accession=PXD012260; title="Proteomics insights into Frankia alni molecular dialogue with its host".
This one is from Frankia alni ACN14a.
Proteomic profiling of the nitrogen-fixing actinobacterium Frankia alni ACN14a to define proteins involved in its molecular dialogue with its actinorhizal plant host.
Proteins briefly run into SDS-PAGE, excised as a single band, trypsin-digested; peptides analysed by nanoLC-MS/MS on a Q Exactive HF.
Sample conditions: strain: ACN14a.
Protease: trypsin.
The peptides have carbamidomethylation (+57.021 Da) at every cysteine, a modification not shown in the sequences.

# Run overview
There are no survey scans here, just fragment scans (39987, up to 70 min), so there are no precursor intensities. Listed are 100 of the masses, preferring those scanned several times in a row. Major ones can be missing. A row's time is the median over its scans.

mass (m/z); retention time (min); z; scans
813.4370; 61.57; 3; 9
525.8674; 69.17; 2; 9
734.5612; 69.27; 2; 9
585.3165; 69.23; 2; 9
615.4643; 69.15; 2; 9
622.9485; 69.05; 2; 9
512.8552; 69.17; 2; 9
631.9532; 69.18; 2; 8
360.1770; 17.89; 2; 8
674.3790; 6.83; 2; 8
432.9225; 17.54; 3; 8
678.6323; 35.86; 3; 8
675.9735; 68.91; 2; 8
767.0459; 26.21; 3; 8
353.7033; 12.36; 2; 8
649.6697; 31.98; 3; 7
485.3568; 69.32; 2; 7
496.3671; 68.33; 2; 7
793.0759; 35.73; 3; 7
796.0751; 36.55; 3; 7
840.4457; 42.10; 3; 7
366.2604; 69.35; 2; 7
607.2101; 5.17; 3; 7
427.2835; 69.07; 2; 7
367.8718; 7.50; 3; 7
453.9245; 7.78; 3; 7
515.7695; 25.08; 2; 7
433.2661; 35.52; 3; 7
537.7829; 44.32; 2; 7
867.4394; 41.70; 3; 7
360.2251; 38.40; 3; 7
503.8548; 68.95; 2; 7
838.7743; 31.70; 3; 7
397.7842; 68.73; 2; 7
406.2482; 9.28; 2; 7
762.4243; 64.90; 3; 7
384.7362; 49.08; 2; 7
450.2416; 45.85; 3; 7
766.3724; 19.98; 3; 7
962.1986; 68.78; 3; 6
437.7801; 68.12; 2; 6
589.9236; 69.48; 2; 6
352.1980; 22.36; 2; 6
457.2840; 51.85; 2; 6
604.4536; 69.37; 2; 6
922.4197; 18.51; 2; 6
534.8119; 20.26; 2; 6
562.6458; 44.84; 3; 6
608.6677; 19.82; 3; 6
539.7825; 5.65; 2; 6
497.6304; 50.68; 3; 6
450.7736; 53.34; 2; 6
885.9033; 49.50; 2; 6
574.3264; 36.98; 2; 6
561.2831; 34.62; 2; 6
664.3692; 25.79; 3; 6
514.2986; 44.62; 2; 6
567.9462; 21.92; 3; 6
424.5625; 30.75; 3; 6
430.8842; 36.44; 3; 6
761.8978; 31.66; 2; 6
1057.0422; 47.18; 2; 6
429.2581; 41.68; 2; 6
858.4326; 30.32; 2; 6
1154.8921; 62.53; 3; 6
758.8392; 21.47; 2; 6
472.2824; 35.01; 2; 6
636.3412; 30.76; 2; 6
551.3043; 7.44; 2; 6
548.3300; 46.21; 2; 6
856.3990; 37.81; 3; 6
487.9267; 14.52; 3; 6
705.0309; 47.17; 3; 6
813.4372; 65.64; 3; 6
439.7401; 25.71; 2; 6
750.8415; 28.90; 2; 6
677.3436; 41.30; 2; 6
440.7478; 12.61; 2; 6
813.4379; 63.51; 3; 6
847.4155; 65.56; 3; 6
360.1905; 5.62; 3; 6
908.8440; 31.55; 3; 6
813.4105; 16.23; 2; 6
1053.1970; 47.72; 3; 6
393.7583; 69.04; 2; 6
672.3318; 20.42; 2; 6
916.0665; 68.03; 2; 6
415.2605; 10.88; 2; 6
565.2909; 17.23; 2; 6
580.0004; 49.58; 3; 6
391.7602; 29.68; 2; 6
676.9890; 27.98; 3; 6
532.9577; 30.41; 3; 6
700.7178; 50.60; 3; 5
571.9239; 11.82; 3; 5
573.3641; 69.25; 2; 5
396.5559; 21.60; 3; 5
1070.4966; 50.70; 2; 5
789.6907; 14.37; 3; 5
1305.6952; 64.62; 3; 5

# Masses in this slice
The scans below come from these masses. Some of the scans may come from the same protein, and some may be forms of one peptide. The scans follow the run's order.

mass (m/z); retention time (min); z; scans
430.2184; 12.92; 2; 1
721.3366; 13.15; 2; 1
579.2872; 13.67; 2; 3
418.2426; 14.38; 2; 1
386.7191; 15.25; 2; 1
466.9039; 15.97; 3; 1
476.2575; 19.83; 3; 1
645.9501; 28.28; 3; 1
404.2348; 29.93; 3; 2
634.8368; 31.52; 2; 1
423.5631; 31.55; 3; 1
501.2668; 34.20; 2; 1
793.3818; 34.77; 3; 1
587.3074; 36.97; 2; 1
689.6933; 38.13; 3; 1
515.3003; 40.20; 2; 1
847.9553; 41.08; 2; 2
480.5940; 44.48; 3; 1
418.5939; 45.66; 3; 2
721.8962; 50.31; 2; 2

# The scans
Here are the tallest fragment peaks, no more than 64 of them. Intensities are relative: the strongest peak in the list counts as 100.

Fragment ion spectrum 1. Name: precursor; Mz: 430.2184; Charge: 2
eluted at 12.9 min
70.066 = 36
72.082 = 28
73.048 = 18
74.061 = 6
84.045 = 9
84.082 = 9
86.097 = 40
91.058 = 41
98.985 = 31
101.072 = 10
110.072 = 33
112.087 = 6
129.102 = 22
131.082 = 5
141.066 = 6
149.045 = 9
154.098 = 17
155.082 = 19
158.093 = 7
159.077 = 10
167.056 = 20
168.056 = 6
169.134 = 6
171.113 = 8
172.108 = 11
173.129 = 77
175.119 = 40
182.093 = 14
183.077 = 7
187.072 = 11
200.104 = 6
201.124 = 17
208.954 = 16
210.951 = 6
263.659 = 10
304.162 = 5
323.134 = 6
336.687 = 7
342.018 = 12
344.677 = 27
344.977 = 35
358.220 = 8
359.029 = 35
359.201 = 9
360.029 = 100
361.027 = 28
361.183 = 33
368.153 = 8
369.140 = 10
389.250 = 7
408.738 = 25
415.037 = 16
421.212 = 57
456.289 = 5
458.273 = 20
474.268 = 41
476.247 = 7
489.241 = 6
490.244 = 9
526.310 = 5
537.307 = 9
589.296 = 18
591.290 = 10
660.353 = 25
Peptide call: QAADLGER [99%]
Source protein: Extradiol ring-cleavage dioxygenase class III enzyme subunit B domain-containing protein (FRAAL5711, Q0RDX3)
Peaks accounted for:
175.119	y1 +R
304.162	y2 +E
361.183	y3 +G
474.268	y4 +L
589.296	y5 +D
200.104	b2 +QA
158.093	y1-NH3
182.093	b2-H2O
183.077	b2-NH3
369.140	b4-NH3
101.072	a1
172.108	a2
421.212	parent-H2O^2+
84.045	immonium E-H2O
86.097	immonium L/I
112.087	immonium R-NH3

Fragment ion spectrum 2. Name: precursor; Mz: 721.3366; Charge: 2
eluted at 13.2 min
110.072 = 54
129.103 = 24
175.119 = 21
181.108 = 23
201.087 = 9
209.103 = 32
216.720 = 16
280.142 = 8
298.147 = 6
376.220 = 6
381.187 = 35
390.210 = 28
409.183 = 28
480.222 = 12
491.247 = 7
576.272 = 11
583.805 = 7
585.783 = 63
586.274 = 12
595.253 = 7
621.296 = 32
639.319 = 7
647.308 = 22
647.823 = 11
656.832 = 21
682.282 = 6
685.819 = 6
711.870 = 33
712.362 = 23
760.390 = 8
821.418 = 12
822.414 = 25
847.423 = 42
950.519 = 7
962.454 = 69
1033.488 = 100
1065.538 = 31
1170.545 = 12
Peptide call: AEAHADSLAADNTR [99%]
Source protein: Uncharacterized protein (FRAAL6335, Q0RC69)
Peaks accounted for:
175.119	y1 +R
390.210	y3 +NT
576.272	y5 +AD
647.308	y6 +A
760.390	y7 +L
847.423	y8 +S
962.454	y9 +D
1033.488	y10 +A
1170.545	y11 +H
585.783	y11^2+
621.296	y12^2+ +A
685.819	y13^2+ +E
201.087	b2 +AE
409.183	b4 +AH
480.222	b5 +A
595.253	b6 +D
682.282	b7 +S
381.187	a4
181.108	int. AH-CO
209.103	int. AH
280.142	int. AHA
110.072	immonium H

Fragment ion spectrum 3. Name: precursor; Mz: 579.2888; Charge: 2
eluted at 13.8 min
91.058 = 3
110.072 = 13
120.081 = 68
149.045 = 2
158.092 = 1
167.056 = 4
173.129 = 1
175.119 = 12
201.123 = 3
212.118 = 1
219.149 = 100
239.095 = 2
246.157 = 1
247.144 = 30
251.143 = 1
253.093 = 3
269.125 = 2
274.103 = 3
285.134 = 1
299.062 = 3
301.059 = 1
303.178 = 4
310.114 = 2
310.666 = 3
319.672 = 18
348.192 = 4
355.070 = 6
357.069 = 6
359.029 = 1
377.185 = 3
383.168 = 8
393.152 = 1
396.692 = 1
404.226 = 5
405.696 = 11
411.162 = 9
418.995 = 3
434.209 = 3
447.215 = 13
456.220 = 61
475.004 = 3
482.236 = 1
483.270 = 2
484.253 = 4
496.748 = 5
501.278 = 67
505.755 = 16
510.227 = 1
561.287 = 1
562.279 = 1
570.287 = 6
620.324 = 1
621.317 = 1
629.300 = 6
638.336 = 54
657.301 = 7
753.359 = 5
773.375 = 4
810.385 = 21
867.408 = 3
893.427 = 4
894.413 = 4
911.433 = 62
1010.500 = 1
Peptide call: FVTGDHPTGAR [99%]
Source protein: Carboxylase (FRAAL0299, Q0RTX1)
Peaks accounted for:
175.119	y1 +R
246.157	y2 +A
303.178	y3 +G
404.226	y4 +T
501.278	y5 +P
251.143	y5^2+
638.336	y6 +H
319.672	y6^2+
753.359	y7 +D
377.185	y7^2+
810.385	y8 +G
405.696	y8^2+
911.433	y9 +T
456.220	y9^2+
1010.500	y10 +V
505.755	y10^2+
247.144	b2 +FV
348.192	b3 +T
657.301	b6 +GDH
158.092	y1-NH3
483.270	y5-H2O
484.253	y5-NH3
620.324	y6-H2O
621.317	y6-NH3
310.666	y6-H2O^2+
396.692	y8-H2O^2+
893.427	y9-H2O
447.215	y9-H2O^2+
496.748	y10-H2O^2+
894.413	b9-H2O
219.149	a2
629.300	a6
570.287	parent-H2O^2+
173.129	int. VT-CO
201.123	int. VT
253.093	int. DH
274.103	int. TGD
310.114	int. GDH
411.162	int. TGDH
110.072	immonium H
120.081	immonium F

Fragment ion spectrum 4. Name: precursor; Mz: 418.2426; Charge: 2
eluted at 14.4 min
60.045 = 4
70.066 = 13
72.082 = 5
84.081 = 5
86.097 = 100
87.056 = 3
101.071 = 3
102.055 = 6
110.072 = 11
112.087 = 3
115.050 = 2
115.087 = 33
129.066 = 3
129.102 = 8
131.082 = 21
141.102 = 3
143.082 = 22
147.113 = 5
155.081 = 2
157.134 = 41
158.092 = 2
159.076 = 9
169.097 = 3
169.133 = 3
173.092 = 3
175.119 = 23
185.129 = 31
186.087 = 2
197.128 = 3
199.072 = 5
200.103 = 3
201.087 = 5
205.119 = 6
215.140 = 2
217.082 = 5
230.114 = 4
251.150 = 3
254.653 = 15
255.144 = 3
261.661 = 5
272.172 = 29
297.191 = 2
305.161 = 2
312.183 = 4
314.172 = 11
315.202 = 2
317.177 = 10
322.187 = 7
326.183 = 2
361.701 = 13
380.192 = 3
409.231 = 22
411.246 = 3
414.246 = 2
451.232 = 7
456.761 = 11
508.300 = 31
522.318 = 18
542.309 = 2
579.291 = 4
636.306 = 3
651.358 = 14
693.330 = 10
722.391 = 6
Peptide call: LAEIHPR [99%]
Source protein: Carboxylase (FRAAL0299, Q0RTX1)
Peaks accounted for:
175.119	y1 +R
272.172	y2 +P
409.231	y3 +H
522.318	y4 +I
261.661	y4^2+
651.358	y5 +E
326.183	y5^2+
722.391	y6 +A
361.701	y6^2+
185.129	b2 +LA
314.172	b3 +E
158.092	y1-NH3
255.144	y2-NH3
317.177	y5-H2O^2+
157.134	a2
173.092	int. AE-CO
201.087	int. AE
251.150	int. IH
380.192	int. EIH
70.066	immonium P
86.097	immonium L/I
102.055	immonium E
110.072	immonium H
112.087	immonium R-NH3
Likely also present: AAGGGAEFR (2+), giving b2 143.082, b3 200.103, y2 322.187, y3 451.232, y5 579.291, y6 636.306, y7 693.330

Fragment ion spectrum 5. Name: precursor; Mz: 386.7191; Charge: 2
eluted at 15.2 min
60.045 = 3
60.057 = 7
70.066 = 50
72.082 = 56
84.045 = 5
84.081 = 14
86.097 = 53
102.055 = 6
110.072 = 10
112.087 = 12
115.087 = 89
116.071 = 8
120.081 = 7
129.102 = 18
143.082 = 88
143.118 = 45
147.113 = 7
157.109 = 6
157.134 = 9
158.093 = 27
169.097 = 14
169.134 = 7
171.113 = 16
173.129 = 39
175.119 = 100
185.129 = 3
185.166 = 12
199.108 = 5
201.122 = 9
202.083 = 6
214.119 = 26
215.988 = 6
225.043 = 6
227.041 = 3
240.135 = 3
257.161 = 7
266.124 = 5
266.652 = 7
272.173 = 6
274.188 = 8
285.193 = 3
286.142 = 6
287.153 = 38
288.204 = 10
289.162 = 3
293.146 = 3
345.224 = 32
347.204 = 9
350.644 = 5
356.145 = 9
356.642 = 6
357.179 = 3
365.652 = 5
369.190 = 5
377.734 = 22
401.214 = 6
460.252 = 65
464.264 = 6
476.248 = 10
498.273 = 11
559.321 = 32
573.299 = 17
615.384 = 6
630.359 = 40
Peptide call: AAAVDAVR [99%]
Source protein: Extradiol ring-cleavage dioxygenase class III enzyme subunit B domain-containing protein (FRAAL5711, Q0RDX3)
Peaks accounted for:
175.119	y1 +R
274.188	y2 +V
345.224	y3 +A
460.252	y4 +D
559.321	y5 +V
630.359	y6 +A
143.082	b2 +AA
214.119	b3 +A
157.109	y1-H2O
158.093	y1-NH3
257.161	y2-NH3
115.087	a2
143.118	int. AV-CO
171.113	int. AV
286.142	int. AVD
357.179	int. AAVD
72.082	immonium V
112.087	immonium R-NH3

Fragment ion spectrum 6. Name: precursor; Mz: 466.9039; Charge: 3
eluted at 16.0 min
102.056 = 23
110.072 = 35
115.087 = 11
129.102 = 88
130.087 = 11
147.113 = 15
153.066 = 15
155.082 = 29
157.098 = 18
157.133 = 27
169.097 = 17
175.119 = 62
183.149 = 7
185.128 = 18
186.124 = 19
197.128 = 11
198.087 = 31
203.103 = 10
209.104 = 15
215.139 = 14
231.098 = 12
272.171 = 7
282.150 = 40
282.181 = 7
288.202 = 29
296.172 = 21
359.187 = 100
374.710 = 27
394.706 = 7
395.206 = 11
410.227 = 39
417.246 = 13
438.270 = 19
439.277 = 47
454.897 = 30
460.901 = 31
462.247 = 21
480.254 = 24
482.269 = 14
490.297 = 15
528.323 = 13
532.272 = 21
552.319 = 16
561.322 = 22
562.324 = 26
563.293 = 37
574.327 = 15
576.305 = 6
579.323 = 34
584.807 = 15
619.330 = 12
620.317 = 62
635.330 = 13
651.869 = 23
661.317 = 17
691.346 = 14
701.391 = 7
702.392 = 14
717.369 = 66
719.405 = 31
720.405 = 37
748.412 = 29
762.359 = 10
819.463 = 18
Peptide call: ETLRHTEDELR [99%]
Source protein: Uncharacterized protein (FRAAL6335, Q0RC69)
Peaks accounted for:
175.119	y1 +R
288.202	y2 +L
417.246	y3 +E
532.272	y4 +D
661.317	y5 +E
762.359	y6 +T
584.807	y9^2+ +LRH
635.330	y10^2+ +T
231.098	b2 +ET
482.269	b4-H2O
619.330	b5-H2O
620.317	b5-NH3
102.056	a1
203.103	a2
460.901	parent-H2O^3+
110.072	immonium H
Likely also present: HAGLTVVGTASAGKK (3+), giving y1 147.113, b2 209.104, b5 480.254, y5 490.297, b6 579.323, y8 719.405

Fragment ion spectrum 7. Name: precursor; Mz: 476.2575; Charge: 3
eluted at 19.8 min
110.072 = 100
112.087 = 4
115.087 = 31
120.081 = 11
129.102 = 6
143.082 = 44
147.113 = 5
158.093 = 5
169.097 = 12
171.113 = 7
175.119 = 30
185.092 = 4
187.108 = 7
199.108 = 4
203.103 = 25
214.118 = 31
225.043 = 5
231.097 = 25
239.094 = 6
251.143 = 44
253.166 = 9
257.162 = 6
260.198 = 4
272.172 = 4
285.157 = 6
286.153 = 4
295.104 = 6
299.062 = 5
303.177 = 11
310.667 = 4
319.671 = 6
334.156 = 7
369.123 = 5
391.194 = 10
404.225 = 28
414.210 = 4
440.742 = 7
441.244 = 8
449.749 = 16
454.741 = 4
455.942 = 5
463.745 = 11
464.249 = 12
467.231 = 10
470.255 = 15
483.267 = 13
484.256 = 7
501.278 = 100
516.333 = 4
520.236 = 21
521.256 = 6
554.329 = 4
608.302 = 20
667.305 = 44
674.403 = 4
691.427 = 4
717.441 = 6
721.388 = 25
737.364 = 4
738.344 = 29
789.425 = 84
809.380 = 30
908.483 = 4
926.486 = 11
Against scan 3, this peptide measures about 269.19 Da heavier. Shared peaks include that scan's y1, y3, y4, y5, y5^2+ and y6^2+. Shifted by that mass: scan 3's b2 to 516.333 (b4 here), b6 to 926.486 (b8 here).
Peptide call: IRFVTGDHPTGAR [99%]
Source protein: Carboxylase (FRAAL0299, Q0RTX1)
Peaks accounted for:
175.119	y1 +R
303.177	y3 +GA
404.225	y4 +T
501.278	y5 +P
251.143	y5^2+
319.671	y6^2+ +H
516.333	b4
674.403	b6 +TG
789.425	b7 +D
926.486	b8 +H
463.745	b8^2+
158.093	y1-NH3
286.153	y3-NH3
483.267	y5-H2O
484.256	y5-NH3
310.667	y6-H2O^2+
253.166	b2-NH3
454.741	b8-H2O^2+
470.255	parent-H2O^3+
171.113	int. PT-CO
199.108	int. PT
110.072	immonium H
112.087	immonium R-NH3
120.081	immonium F
464.249	b8^2+ isotope
Likely also present: AAAAFETDR (2+), giving b2 143.082, b3 214.118, b4 285.157, y3 391.194, y4 520.236, y5 667.305, y6 738.344, y7 809.380

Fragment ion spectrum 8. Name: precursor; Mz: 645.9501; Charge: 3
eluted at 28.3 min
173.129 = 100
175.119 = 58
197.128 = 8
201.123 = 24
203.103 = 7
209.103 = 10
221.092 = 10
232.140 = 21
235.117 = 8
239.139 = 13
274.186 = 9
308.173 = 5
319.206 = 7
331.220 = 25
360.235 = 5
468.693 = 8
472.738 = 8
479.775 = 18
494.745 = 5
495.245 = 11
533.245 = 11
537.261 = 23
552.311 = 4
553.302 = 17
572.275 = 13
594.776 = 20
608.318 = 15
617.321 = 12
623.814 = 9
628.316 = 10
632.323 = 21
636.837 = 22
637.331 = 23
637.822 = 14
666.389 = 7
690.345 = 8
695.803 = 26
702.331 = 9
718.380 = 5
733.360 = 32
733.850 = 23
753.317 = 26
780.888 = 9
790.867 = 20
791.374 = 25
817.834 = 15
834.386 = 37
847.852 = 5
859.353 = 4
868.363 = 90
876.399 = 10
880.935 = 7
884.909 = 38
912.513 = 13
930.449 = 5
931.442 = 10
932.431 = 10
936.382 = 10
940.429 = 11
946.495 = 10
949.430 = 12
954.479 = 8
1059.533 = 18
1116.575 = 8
Peptide call: TVTEDSDDEASGPWDRR [99%]
Source protein: Ion-transporting ATPase (FRAAL6550, Q0RBL1)
Peaks accounted for:
175.119	y1 +R
331.220	y2 +R
632.323	y4 +WD
472.738	y8^2+
537.261	y9^2+ +E
594.776	y10^2+ +D
695.803	y12^2+ +SD
753.317	y13^2+ +D
817.834	y14^2+ +E
868.363	y15^2+ +T
201.123	b2 +TV
859.353	y15-H2O^2+
173.129	a2

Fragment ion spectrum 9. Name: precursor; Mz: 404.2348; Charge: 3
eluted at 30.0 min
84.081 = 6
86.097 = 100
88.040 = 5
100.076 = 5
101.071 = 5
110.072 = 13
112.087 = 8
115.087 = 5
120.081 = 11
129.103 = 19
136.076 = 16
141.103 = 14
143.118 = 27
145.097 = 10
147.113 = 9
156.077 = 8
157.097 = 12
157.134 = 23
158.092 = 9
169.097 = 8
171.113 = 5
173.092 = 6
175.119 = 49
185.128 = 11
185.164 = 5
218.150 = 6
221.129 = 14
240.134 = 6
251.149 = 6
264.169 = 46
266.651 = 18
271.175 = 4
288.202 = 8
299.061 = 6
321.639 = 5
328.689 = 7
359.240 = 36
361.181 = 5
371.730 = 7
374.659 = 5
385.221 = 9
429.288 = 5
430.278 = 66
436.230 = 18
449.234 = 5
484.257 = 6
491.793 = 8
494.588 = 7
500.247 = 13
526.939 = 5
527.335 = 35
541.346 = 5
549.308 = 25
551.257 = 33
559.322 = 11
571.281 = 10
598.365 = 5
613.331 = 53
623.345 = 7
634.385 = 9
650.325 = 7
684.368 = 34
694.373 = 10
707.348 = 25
Peptide call: IDRLDAPAAIR [99%]
Source protein: Carboxylase (FRAAL0299, Q0RTX1)
Peaks accounted for:
175.119	y1 +R
288.202	y2 +I
359.240	y3 +A
430.278	y4 +A
527.335	y5 +P
264.169	y5^2+
598.365	y6 +A
491.793	y9^2+ +RLD
549.308	y10^2+ +D
385.221	b3 +IDR
613.331	b5 +LD
684.368	b6 +A
158.092	y1-NH3
271.175	y2-NH3
141.103	int. AP-CO
157.134	int. AI-CO
169.097	int. AP
185.128	int. AI
240.134	int. APA
500.247	int. DRLD
86.097	immonium L/I
88.040	immonium D
112.087	immonium R-NH3

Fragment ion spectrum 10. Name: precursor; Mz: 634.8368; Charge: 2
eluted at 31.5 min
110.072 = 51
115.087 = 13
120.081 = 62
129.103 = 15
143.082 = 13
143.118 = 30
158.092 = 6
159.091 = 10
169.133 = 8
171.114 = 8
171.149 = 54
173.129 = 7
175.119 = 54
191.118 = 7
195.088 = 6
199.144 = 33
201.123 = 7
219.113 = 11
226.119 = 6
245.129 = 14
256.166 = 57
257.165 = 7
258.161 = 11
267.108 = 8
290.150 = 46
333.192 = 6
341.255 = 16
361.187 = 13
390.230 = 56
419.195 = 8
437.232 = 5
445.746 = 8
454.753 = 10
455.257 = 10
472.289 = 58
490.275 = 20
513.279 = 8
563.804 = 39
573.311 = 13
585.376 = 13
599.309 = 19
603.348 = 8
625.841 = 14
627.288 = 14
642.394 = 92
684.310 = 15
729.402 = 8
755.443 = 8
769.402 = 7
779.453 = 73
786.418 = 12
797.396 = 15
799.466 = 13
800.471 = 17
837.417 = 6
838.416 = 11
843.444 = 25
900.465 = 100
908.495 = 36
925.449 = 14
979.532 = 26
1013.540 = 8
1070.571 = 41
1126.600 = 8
Peptide call: AAFAEHGLPTVR [90%]
Source protein: Carboxylase (FRAAL0299, Q0RTX1)
Peaks accounted for:
175.119	y1 +R
472.289	y4 +PTV
585.376	y5 +L
642.394	y6 +G
779.453	y7 +H
390.230	y7^2+
908.495	y8 +E
454.753	y8^2+
979.532	y9 +A
490.275	y9^2+
1126.600	y10 +F
563.804	y10^2+
143.082	b2 +AA
290.150	b3 +F
361.187	b4 +A
627.288	b6 +EH
684.310	b7 +G
797.396	b8 +L
158.092	y1-NH3
455.257	y4-NH3
445.746	y8-H2O^2+
115.087	a2
333.192	a4
769.402	a8
625.841	parent-H2O^2+
143.118	int. GL-CO
171.114	int. GL
173.129	int. TV-CO
191.118	int. AF-CO
195.088	int. HG
201.123	int. TV
219.113	int. AF
267.108	int. EH
419.195	int. AFAE
110.072	immonium H
120.081	immonium F
Likely also present: VVGIGGGGVNAVNR (2+), giving b2 199.144, b3 256.166, y5 573.311, y7 729.402, y8 786.418, y9 843.444, y10 900.465, y12 1070.571

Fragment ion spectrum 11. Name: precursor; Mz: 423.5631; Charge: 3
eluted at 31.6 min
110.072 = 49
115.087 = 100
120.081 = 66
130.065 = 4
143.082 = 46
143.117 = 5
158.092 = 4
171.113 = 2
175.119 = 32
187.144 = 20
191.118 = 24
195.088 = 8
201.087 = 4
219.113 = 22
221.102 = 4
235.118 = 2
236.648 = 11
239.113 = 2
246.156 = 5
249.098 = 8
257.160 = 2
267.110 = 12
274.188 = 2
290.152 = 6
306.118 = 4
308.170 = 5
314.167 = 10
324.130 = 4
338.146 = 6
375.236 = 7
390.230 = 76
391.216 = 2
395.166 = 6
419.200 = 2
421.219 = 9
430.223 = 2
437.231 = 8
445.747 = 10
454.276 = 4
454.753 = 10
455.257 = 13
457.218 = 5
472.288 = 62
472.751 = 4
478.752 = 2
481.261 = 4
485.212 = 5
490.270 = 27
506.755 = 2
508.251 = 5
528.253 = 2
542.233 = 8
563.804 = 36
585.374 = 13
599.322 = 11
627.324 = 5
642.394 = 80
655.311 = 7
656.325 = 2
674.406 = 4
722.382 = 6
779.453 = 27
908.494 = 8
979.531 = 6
The same neutral mass as scan 10, at another charge and at about the same time. Shared peaks include scan 10's y6, y7, y7^2+, y8, y8^2+, y9, y9^2+ and y10^2+.
Peptide call: AAFAEHGLPTVR [99%]
Source protein: Carboxylase (FRAAL0299, Q0RTX1)
Peaks accounted for:
175.119	y1 +R
274.188	y2 +V
375.236	y3 +T
472.288	y4 +P
236.648	y4^2+
585.374	y5 +L
642.394	y6 +G
779.453	y7 +H
390.230	y7^2+
908.494	y8 +E
454.753	y8^2+
979.531	y9 +A
490.270	y9^2+
563.804	y10^2+ +F
599.322	y11^2+ +A
143.082	b2 +AA
290.152	b3 +F
158.092	y1-NH3
257.160	y2-NH3
454.276	y4-H2O
455.257	y4-NH3
445.747	y8-H2O^2+
481.261	y9-H2O^2+
115.087	a2
143.117	int. GL-CO
171.113	int. GL
191.118	int. AF-CO
195.088	int. HG
201.087	int. AE
219.113	int. AF
239.113	int. EH-CO
249.098	int. EH-H2O
267.110	int. EH
306.118	int. EHG-H2O
308.170	int. HGL
324.130	int. EHG
338.146	int. AEH
395.166	int. AEHG
485.212	int. FAEH
110.072	immonium H
120.081	immonium F

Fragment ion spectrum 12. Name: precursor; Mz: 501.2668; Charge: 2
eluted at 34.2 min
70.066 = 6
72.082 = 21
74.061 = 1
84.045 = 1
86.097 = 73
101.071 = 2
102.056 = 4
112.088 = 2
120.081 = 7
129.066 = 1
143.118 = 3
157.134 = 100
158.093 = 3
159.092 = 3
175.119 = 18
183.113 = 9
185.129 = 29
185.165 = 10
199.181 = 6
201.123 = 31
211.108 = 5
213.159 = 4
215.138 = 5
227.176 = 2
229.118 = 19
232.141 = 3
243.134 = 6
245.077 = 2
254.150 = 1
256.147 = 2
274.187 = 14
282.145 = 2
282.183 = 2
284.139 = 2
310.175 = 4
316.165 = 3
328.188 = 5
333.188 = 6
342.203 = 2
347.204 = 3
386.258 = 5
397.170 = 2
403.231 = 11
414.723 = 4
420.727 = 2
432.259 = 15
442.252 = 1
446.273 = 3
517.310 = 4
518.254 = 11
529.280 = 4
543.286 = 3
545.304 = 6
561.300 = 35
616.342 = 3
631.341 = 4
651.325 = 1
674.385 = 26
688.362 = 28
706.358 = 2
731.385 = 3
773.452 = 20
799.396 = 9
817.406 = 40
Peptide call: AIEGLDEVR [99%]
Source protein: Carboxylase (FRAAL0299, Q0RTX1)
Peaks accounted for:
175.119	y1 +R
274.187	y2 +V
403.231	y3 +E
518.254	y4 +D
631.341	y5 +L
688.362	y6 +G
817.406	y7 +E
185.129	b2 +AI
158.093	y1-NH3
799.396	y7-H2O
157.134	a2
201.123	int. LD-CO
215.138	int. IE-CO
229.118	int. LD
243.134	int. IE
245.077	int. DE
72.082	immonium V
84.045	immonium E-H2O
86.097	immonium L/I
102.056	immonium E
112.088	immonium R-NH3

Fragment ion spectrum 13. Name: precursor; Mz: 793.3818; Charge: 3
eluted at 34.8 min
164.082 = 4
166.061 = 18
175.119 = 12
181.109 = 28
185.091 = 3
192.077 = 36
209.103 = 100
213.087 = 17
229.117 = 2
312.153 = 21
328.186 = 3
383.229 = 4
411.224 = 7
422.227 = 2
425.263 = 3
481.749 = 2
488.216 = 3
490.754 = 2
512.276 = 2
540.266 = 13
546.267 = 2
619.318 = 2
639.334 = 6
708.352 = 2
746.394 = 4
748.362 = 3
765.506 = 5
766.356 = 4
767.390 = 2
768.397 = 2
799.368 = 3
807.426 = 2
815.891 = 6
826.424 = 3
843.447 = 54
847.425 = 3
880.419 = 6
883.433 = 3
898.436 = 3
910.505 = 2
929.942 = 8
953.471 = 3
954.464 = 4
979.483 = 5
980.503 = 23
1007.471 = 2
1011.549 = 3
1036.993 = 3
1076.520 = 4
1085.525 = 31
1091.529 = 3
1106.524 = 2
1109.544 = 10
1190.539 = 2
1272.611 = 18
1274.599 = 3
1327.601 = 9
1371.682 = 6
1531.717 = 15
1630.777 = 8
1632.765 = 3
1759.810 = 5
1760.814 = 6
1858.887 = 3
Peptide call: AHPDVVEVCVYEHPGTYIHR [99%]
Source protein: Carboxylase (FRAAL0299, Q0RTX1)
Peaks accounted for:
175.119	y1 +R
425.263	y3 +IH
746.394	y6 +GTY
843.447	y7 +P
422.227	y7^2+
980.503	y8 +H
490.754	y8^2+
1109.544	y9 +E
1272.611	y10 +Y
1371.682	y11 +V
1531.717	y12 +C
766.356	y12^2+
1630.777	y13 +V
815.891	y13^2+
1759.810	y14 +E
880.419	y14^2+
1858.887	y15 +V
929.942	y15^2+
979.483	y16^2+ +V
1036.993	y17^2+ +D
1085.525	y18^2+ +P
209.103	b2 +AH
619.318	b6
748.362	b7 +E
847.425	b8 +V
1007.471	b9 +C
1106.524	b10 +V
1632.765	b14
826.424	y7-NH3
481.749	y8-H2O^2+
1091.529	y9-H2O
546.267	y9-H2O^2+
1076.520	y18-H2O^2+
181.109	a2
185.091	int. PD-CO
213.087	int. PD
229.117	int. VE
312.153	int. PDV
328.186	int. VVE
411.224	int. PDVV
488.216	int. VEVC
540.266	int. PDVVE
639.334	int. PDVVEV
1760.814	y14 isotope

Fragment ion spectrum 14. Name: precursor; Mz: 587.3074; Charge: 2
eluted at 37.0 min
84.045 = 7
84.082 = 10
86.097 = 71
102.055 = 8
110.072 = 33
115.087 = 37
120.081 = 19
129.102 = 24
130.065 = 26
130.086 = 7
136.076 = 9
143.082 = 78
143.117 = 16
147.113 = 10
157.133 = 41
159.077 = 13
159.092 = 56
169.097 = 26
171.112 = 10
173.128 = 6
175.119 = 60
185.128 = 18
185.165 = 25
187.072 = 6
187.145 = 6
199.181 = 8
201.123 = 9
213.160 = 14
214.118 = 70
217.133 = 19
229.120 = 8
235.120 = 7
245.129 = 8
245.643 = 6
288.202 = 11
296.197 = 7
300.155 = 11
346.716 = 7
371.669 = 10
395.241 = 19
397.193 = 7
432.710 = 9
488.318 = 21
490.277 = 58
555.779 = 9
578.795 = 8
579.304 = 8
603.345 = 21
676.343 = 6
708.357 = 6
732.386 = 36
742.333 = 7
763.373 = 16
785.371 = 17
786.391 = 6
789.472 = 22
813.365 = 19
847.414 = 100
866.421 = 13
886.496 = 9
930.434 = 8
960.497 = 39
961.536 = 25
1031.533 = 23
Peptide call: AAALDEDTVLR [99%]
Source protein: Uncharacterized protein (FRAAL6335, Q0RC69)
Peaks accounted for:
175.119	y1 +R
288.202	y2 +L
488.318	y4 +TV
603.345	y5 +D
732.386	y6 +E
847.414	y7 +D
960.497	y8 +L
1031.533	y9 +A
143.082	b2 +AA
214.118	b3 +A
115.087	a2
578.795	parent-NH3^2+
157.133	int. AL-CO
173.128	int. TV-CO
185.128	int. AL
185.165	int. VL-CO
201.123	int. TV
213.160	int. VL
229.120	int. LD
300.155	int. ALD
84.045	immonium E-H2O
86.097	immonium L/I
102.055	immonium E

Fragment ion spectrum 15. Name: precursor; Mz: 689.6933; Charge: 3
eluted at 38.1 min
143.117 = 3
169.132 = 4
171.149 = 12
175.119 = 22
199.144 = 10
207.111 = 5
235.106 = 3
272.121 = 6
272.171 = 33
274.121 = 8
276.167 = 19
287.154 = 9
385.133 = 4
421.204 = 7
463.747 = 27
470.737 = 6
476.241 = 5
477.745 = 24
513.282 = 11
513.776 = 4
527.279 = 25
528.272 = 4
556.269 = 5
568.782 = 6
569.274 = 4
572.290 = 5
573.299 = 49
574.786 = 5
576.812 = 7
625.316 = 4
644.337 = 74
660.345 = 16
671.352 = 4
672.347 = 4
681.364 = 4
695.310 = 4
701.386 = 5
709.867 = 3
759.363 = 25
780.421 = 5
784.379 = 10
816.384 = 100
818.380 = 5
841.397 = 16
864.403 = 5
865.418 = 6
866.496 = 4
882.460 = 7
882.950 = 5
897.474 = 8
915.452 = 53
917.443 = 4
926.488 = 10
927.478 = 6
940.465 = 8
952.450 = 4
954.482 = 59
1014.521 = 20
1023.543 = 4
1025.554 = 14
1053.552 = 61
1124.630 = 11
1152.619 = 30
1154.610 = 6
Peptide call: LCAARPDGIVVVGDAPAETR [99%]
Source protein: Extradiol ring-cleavage dioxygenase class III enzyme subunit B domain-containing protein (FRAAL5711, Q0RDX3)
Peaks accounted for:
175.119	y1 +R
276.167	y2 +T
476.241	y4 +AE
573.299	y5 +P
287.154	y5^2+
644.337	y6 +A
759.363	y7 +D
816.384	y8 +G
915.452	y9 +V
1014.521	y10 +V
897.474	y18^2+
274.121	b2 +LC
784.379	b7
841.397	b8 +G
421.204	b8^2+
954.482	b9 +I
477.745	b9^2+
1053.552	b10 +V
527.279	b10^2+
1152.619	b11 +V
576.812	b11^2+
556.269	y5-NH3
926.488	a9
1025.554	a10
1124.630	a11
171.149	int. VV-CO
199.144	int. VV

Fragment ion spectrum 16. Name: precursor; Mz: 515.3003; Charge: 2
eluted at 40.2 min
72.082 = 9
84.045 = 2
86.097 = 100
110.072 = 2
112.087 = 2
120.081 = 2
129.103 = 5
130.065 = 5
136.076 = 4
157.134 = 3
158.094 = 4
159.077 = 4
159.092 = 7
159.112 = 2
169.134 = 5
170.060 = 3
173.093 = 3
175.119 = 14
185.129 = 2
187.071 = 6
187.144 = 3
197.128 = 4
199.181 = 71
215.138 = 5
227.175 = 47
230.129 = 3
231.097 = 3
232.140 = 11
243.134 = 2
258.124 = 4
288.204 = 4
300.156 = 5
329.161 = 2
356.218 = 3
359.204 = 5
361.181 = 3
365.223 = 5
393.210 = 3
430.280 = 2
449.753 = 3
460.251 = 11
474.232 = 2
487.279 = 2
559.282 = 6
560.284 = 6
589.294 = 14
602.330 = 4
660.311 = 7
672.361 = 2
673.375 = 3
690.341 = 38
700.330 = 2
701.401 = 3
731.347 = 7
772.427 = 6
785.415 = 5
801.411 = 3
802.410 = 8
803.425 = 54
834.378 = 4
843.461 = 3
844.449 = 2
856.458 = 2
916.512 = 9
Peptide call: ILLTEVEGR [99%]
Source protein: Ion-transporting ATPase (FRAAL6550, Q0RBL1)
Peaks accounted for:
175.119	y1 +R
232.140	y2 +G
361.181	y3 +E
460.251	y4 +V
589.294	y5 +E
690.341	y6 +T
803.425	y7 +L
916.512	y8 +L
227.175	b2 +IL
158.094	y1-NH3
785.415	y7-H2O
393.210	y7-H2O^2+
449.753	y8-H2O^2+
199.181	a2
159.077	int. EG-CO
187.071	int. EG
187.144	int. LT-CO
197.128	int. LT-H2O
215.138	int. LT
231.097	int. TE
72.082	immonium V
84.045	immonium E-H2O
86.097	immonium L/I
112.087	immonium R-NH3
Likely also present: WAAVGDALAR (2+), giving b2 258.124, b3 329.161, y4 430.280, y6 602.330, y8 772.427

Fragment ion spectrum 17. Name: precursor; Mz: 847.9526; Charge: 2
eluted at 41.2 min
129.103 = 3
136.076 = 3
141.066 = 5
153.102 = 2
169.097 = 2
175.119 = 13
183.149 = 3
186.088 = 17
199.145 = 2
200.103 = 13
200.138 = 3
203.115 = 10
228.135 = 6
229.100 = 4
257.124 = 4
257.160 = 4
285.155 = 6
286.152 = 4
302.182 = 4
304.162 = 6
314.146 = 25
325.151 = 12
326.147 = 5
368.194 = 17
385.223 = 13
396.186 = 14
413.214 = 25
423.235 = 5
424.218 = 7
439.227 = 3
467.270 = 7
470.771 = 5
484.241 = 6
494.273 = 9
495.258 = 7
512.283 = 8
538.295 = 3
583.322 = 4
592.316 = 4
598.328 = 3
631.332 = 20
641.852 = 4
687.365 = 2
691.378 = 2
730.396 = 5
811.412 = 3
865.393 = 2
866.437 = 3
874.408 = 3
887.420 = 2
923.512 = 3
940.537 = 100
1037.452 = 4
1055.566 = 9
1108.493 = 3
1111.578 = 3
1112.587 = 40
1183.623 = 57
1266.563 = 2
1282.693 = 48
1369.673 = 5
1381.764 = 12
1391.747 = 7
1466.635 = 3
Peptide call: GGAQVVAGDPLVHATFR [99%]
Source protein: Carboxylase (FRAAL0299, Q0RTX1)
Peaks accounted for:
175.119	y1 +R
423.235	y3 +TF
494.273	y4 +A
631.332	y5 +H
730.396	y6 +V
940.537	y8 +PL
470.771	y8^2+
1055.566	y9 +D
1112.587	y10 +G
1183.623	y11 +A
592.316	y11^2+
1282.693	y12 +V
641.852	y12^2+
1381.764	y13 +V
691.378	y13^2+
186.088	b3 +GGA
314.146	b4 +Q
413.214	b5 +V
512.283	b6 +V
583.322	b7 +A
687.365	b15^2+
923.512	y8-NH3
396.186	b5-NH3
495.258	b6-NH3
286.152	a4
385.223	a5
199.145	int. VV
200.103	int. AQ
200.138	int. QV-CO
228.135	int. QV
257.124	int. GAQ

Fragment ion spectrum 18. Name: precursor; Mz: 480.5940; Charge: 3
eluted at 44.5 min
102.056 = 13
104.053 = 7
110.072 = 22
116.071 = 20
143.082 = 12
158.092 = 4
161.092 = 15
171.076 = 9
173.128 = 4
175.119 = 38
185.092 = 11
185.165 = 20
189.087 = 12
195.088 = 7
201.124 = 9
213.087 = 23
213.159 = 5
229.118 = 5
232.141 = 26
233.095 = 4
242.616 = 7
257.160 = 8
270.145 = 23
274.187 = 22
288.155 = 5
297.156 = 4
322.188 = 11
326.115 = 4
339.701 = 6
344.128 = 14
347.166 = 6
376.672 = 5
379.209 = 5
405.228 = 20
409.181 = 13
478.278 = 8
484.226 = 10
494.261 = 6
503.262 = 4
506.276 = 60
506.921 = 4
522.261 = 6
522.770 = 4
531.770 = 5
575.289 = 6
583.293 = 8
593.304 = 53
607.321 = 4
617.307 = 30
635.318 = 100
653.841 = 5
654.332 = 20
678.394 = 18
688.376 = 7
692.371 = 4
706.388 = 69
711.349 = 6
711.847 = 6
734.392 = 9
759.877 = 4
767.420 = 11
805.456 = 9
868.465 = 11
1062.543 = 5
Peptide call: LAHGVDLVETMVR [99%]
Source protein: Carboxylase (FRAAL0299, Q0RTX1)
Peaks accounted for:
175.119	y1 +R
274.187	y2 +V
405.228	y3 +M
506.276	y4 +T
635.318	y5 +E
734.392	y6 +V
322.188	b3 +LAH
379.209	b4 +G
478.278	b5 +V
593.304	b6 +D
297.156	b6^2+
706.388	b7 +L
805.456	b8 +V
158.092	y1-NH3
257.160	y2-NH3
617.307	y5-H2O
522.770	y9-NH3^2+
575.289	b6-H2O
688.376	b7-H2O
678.394	a7
185.165	int. LV-CO
195.088	int. HG
201.124	int. DL-CO
213.159	int. LV
229.118	int. DL
233.095	int. TM
409.181	int. HGVD
102.056	immonium E
104.053	immonium M
110.072	immonium H

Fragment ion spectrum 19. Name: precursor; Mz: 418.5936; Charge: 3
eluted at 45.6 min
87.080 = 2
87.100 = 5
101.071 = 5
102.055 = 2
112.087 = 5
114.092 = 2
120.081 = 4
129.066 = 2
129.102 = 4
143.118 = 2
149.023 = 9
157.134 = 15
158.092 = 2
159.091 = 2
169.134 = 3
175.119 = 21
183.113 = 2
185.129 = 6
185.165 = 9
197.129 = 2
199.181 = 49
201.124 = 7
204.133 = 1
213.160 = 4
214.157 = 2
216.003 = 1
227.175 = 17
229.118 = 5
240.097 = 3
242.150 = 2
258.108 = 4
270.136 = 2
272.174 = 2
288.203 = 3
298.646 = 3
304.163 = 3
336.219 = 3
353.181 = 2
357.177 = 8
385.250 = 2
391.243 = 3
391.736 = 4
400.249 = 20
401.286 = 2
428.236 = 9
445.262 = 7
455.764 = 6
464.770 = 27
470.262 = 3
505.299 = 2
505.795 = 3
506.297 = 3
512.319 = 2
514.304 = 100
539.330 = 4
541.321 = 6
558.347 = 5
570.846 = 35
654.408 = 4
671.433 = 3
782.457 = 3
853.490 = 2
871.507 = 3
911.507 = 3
Peptide call: LLVEQLIGGRR [99%]
Source protein: Carboxylase (FRAAL0299, Q0RTX1)
Peaks accounted for:
175.119	y1 +R
445.262	y4 +GGR
558.347	y5 +I
671.433	y6 +L
336.219	y6^2+
400.249	y7^2+ +Q
464.770	y8^2+ +E
514.304	y9^2+ +V
570.846	y10^2+ +L
227.175	b2 +LL
158.092	y1-NH3
428.236	y4-NH3
541.321	y5-NH3
654.408	y6-NH3
782.457	y7-NH3
391.736	y7-NH3^2+
911.507	y8-NH3
455.764	y8-H2O^2+
505.299	y9-H2O^2+
505.795	y9-NH3^2+
199.181	a2
185.165	int. LV-CO
201.124	int. VE-CO
213.160	int. LV
214.157	int. QL-CO
229.118	int. VE
240.097	int. EQ-H2O
242.150	int. QL
258.108	int. EQ
357.177	int. VEQ
470.262	int. LVEQ
101.071	immonium Q
102.055	immonium E
112.087	immonium R-NH3
506.297	y9-NH3^2+ isotope

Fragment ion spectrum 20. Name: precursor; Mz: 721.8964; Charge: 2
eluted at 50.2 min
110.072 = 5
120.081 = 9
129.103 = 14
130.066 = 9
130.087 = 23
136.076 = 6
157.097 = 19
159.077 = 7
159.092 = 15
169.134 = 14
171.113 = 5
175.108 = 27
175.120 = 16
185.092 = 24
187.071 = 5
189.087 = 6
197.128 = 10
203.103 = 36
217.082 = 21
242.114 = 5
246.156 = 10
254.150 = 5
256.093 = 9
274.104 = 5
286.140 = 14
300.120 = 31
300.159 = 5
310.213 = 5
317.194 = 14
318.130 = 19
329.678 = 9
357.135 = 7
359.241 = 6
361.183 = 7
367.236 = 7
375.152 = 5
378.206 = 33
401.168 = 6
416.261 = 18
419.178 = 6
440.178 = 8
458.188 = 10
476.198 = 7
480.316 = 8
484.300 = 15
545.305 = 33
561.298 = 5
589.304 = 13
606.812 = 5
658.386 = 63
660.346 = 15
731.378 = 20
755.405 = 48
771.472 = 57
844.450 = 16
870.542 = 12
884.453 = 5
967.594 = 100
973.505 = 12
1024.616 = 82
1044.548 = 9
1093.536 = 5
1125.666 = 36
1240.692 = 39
Peptide call: TTDTGPVLLEVAAR [99%]
Source protein: Carboxylase (FRAAL0299, Q0RTX1)
Peaks accounted for:
175.120	y1 +R
246.156	y2 +A
317.194	y3 +A
416.261	y4 +V
545.305	y5 +E
658.386	y6 +L
771.472	y7 +L
870.542	y8 +V
967.594	y9 +P
484.300	y9^2+
1024.616	y10 +G
1125.666	y11 +T
1240.692	y12 +D
203.103	b2 +TT
318.130	b3 +D
419.178	b4 +T
476.198	b5 +G
185.092	b2-H2O
300.120	b3-H2O
401.168	b4-H2O
458.188	b5-H2O
175.108	a2
159.077	int. TG
169.134	int. PV-CO
171.113	int. VA
189.087	int. TD-CO
197.128	int. PV
217.082	int. TD
254.150	int. GPV
256.093	int. DTG-H2O
274.104	int. DTG
310.213	int. PVL
367.236	int. GPVL
375.152	int. TDTG

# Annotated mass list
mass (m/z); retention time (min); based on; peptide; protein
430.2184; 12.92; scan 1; QAADLGER; Extradiol ring-cleavage dioxygenase class III enzyme subunit B domain-containing protein (Q0RDX3)
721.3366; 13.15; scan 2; AEAHADSLAADNTR; Uncharacterized protein (Q0RC69)
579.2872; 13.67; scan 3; FVTGDHPTGAR; Carboxylase (Q0RTX1)
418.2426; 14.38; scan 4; LAEIHPR; Carboxylase (Q0RTX1)
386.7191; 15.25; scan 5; AAAVDAVR; Extradiol ring-cleavage dioxygenase class III enzyme subunit B domain-containing protein (Q0RDX3)
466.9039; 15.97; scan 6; ETLRHTEDELR; Uncharacterized protein (Q0RC69)
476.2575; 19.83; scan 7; IRFVTGDHPTGAR; Carboxylase (Q0RTX1)
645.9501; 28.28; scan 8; TVTEDSDDEASGPWDRR; Ion-transporting ATPase (Q0RBL1)
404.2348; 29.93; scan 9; IDRLDAPAAIR; Carboxylase (Q0RTX1)
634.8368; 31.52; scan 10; AAFAEHGLPTVR; Carboxylase (Q0RTX1)
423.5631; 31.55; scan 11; AAFAEHGLPTVR; Carboxylase (Q0RTX1)
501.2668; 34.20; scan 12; AIEGLDEVR; Carboxylase (Q0RTX1)
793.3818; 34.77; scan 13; AHPDVVEVCVYEHPGTYIHR; Carboxylase (Q0RTX1)
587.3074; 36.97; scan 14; AAALDEDTVLR; Uncharacterized protein (Q0RC69)
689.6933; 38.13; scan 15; LCAARPDGIVVVGDAPAETR; Extradiol ring-cleavage dioxygenase class III enzyme subunit B domain-containing protein (Q0RDX3)
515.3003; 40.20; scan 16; ILLTEVEGR; Ion-transporting ATPase (Q0RBL1)
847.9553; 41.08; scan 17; GGAQVVAGDPLVHATFR; Carboxylase (Q0RTX1)
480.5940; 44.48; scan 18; LAHGVDLVETMVR; Carboxylase (Q0RTX1)
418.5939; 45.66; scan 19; LLVEQLIGGRR; Carboxylase (Q0RTX1)
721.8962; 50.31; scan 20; TTDTGPVLLEVAAR; Carboxylase (Q0RTX1)

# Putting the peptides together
- Scans 1, 5 and 15: 3 peptides of Extradiol ring-cleavage dioxygenase class III enzyme subunit B domain-containing protein (FRAAL5711, Q0RDX3). These scans cover residues 29-36, 38-57 and 145-152 of its 277 residues.
- Scans 2, 6 and 14: 3 peptides of Uncharacterized protein (FRAAL6335, Q0RC69). These scans cover residues 103-113, 138-148 and 272-285 of its 347 residues.
- Scans 3, 4, 7, 9, 10, 11, 12, 13, 17, 18, 19 and 20: 11 peptides of Carboxylase (FRAAL0299, Q0RTX1). These scans cover residues 23-29, 54-64, 119-130, 183-199, 206-216, 300-313, 325-337, 396-424 and 456-468 of its 473 residues.
- Scans 8 and 16: 2 peptides of Ion-transporting ATPase (FRAAL6550, Q0RBL1). These scans cover residues 18-34 and 64-72 of its 355 residues.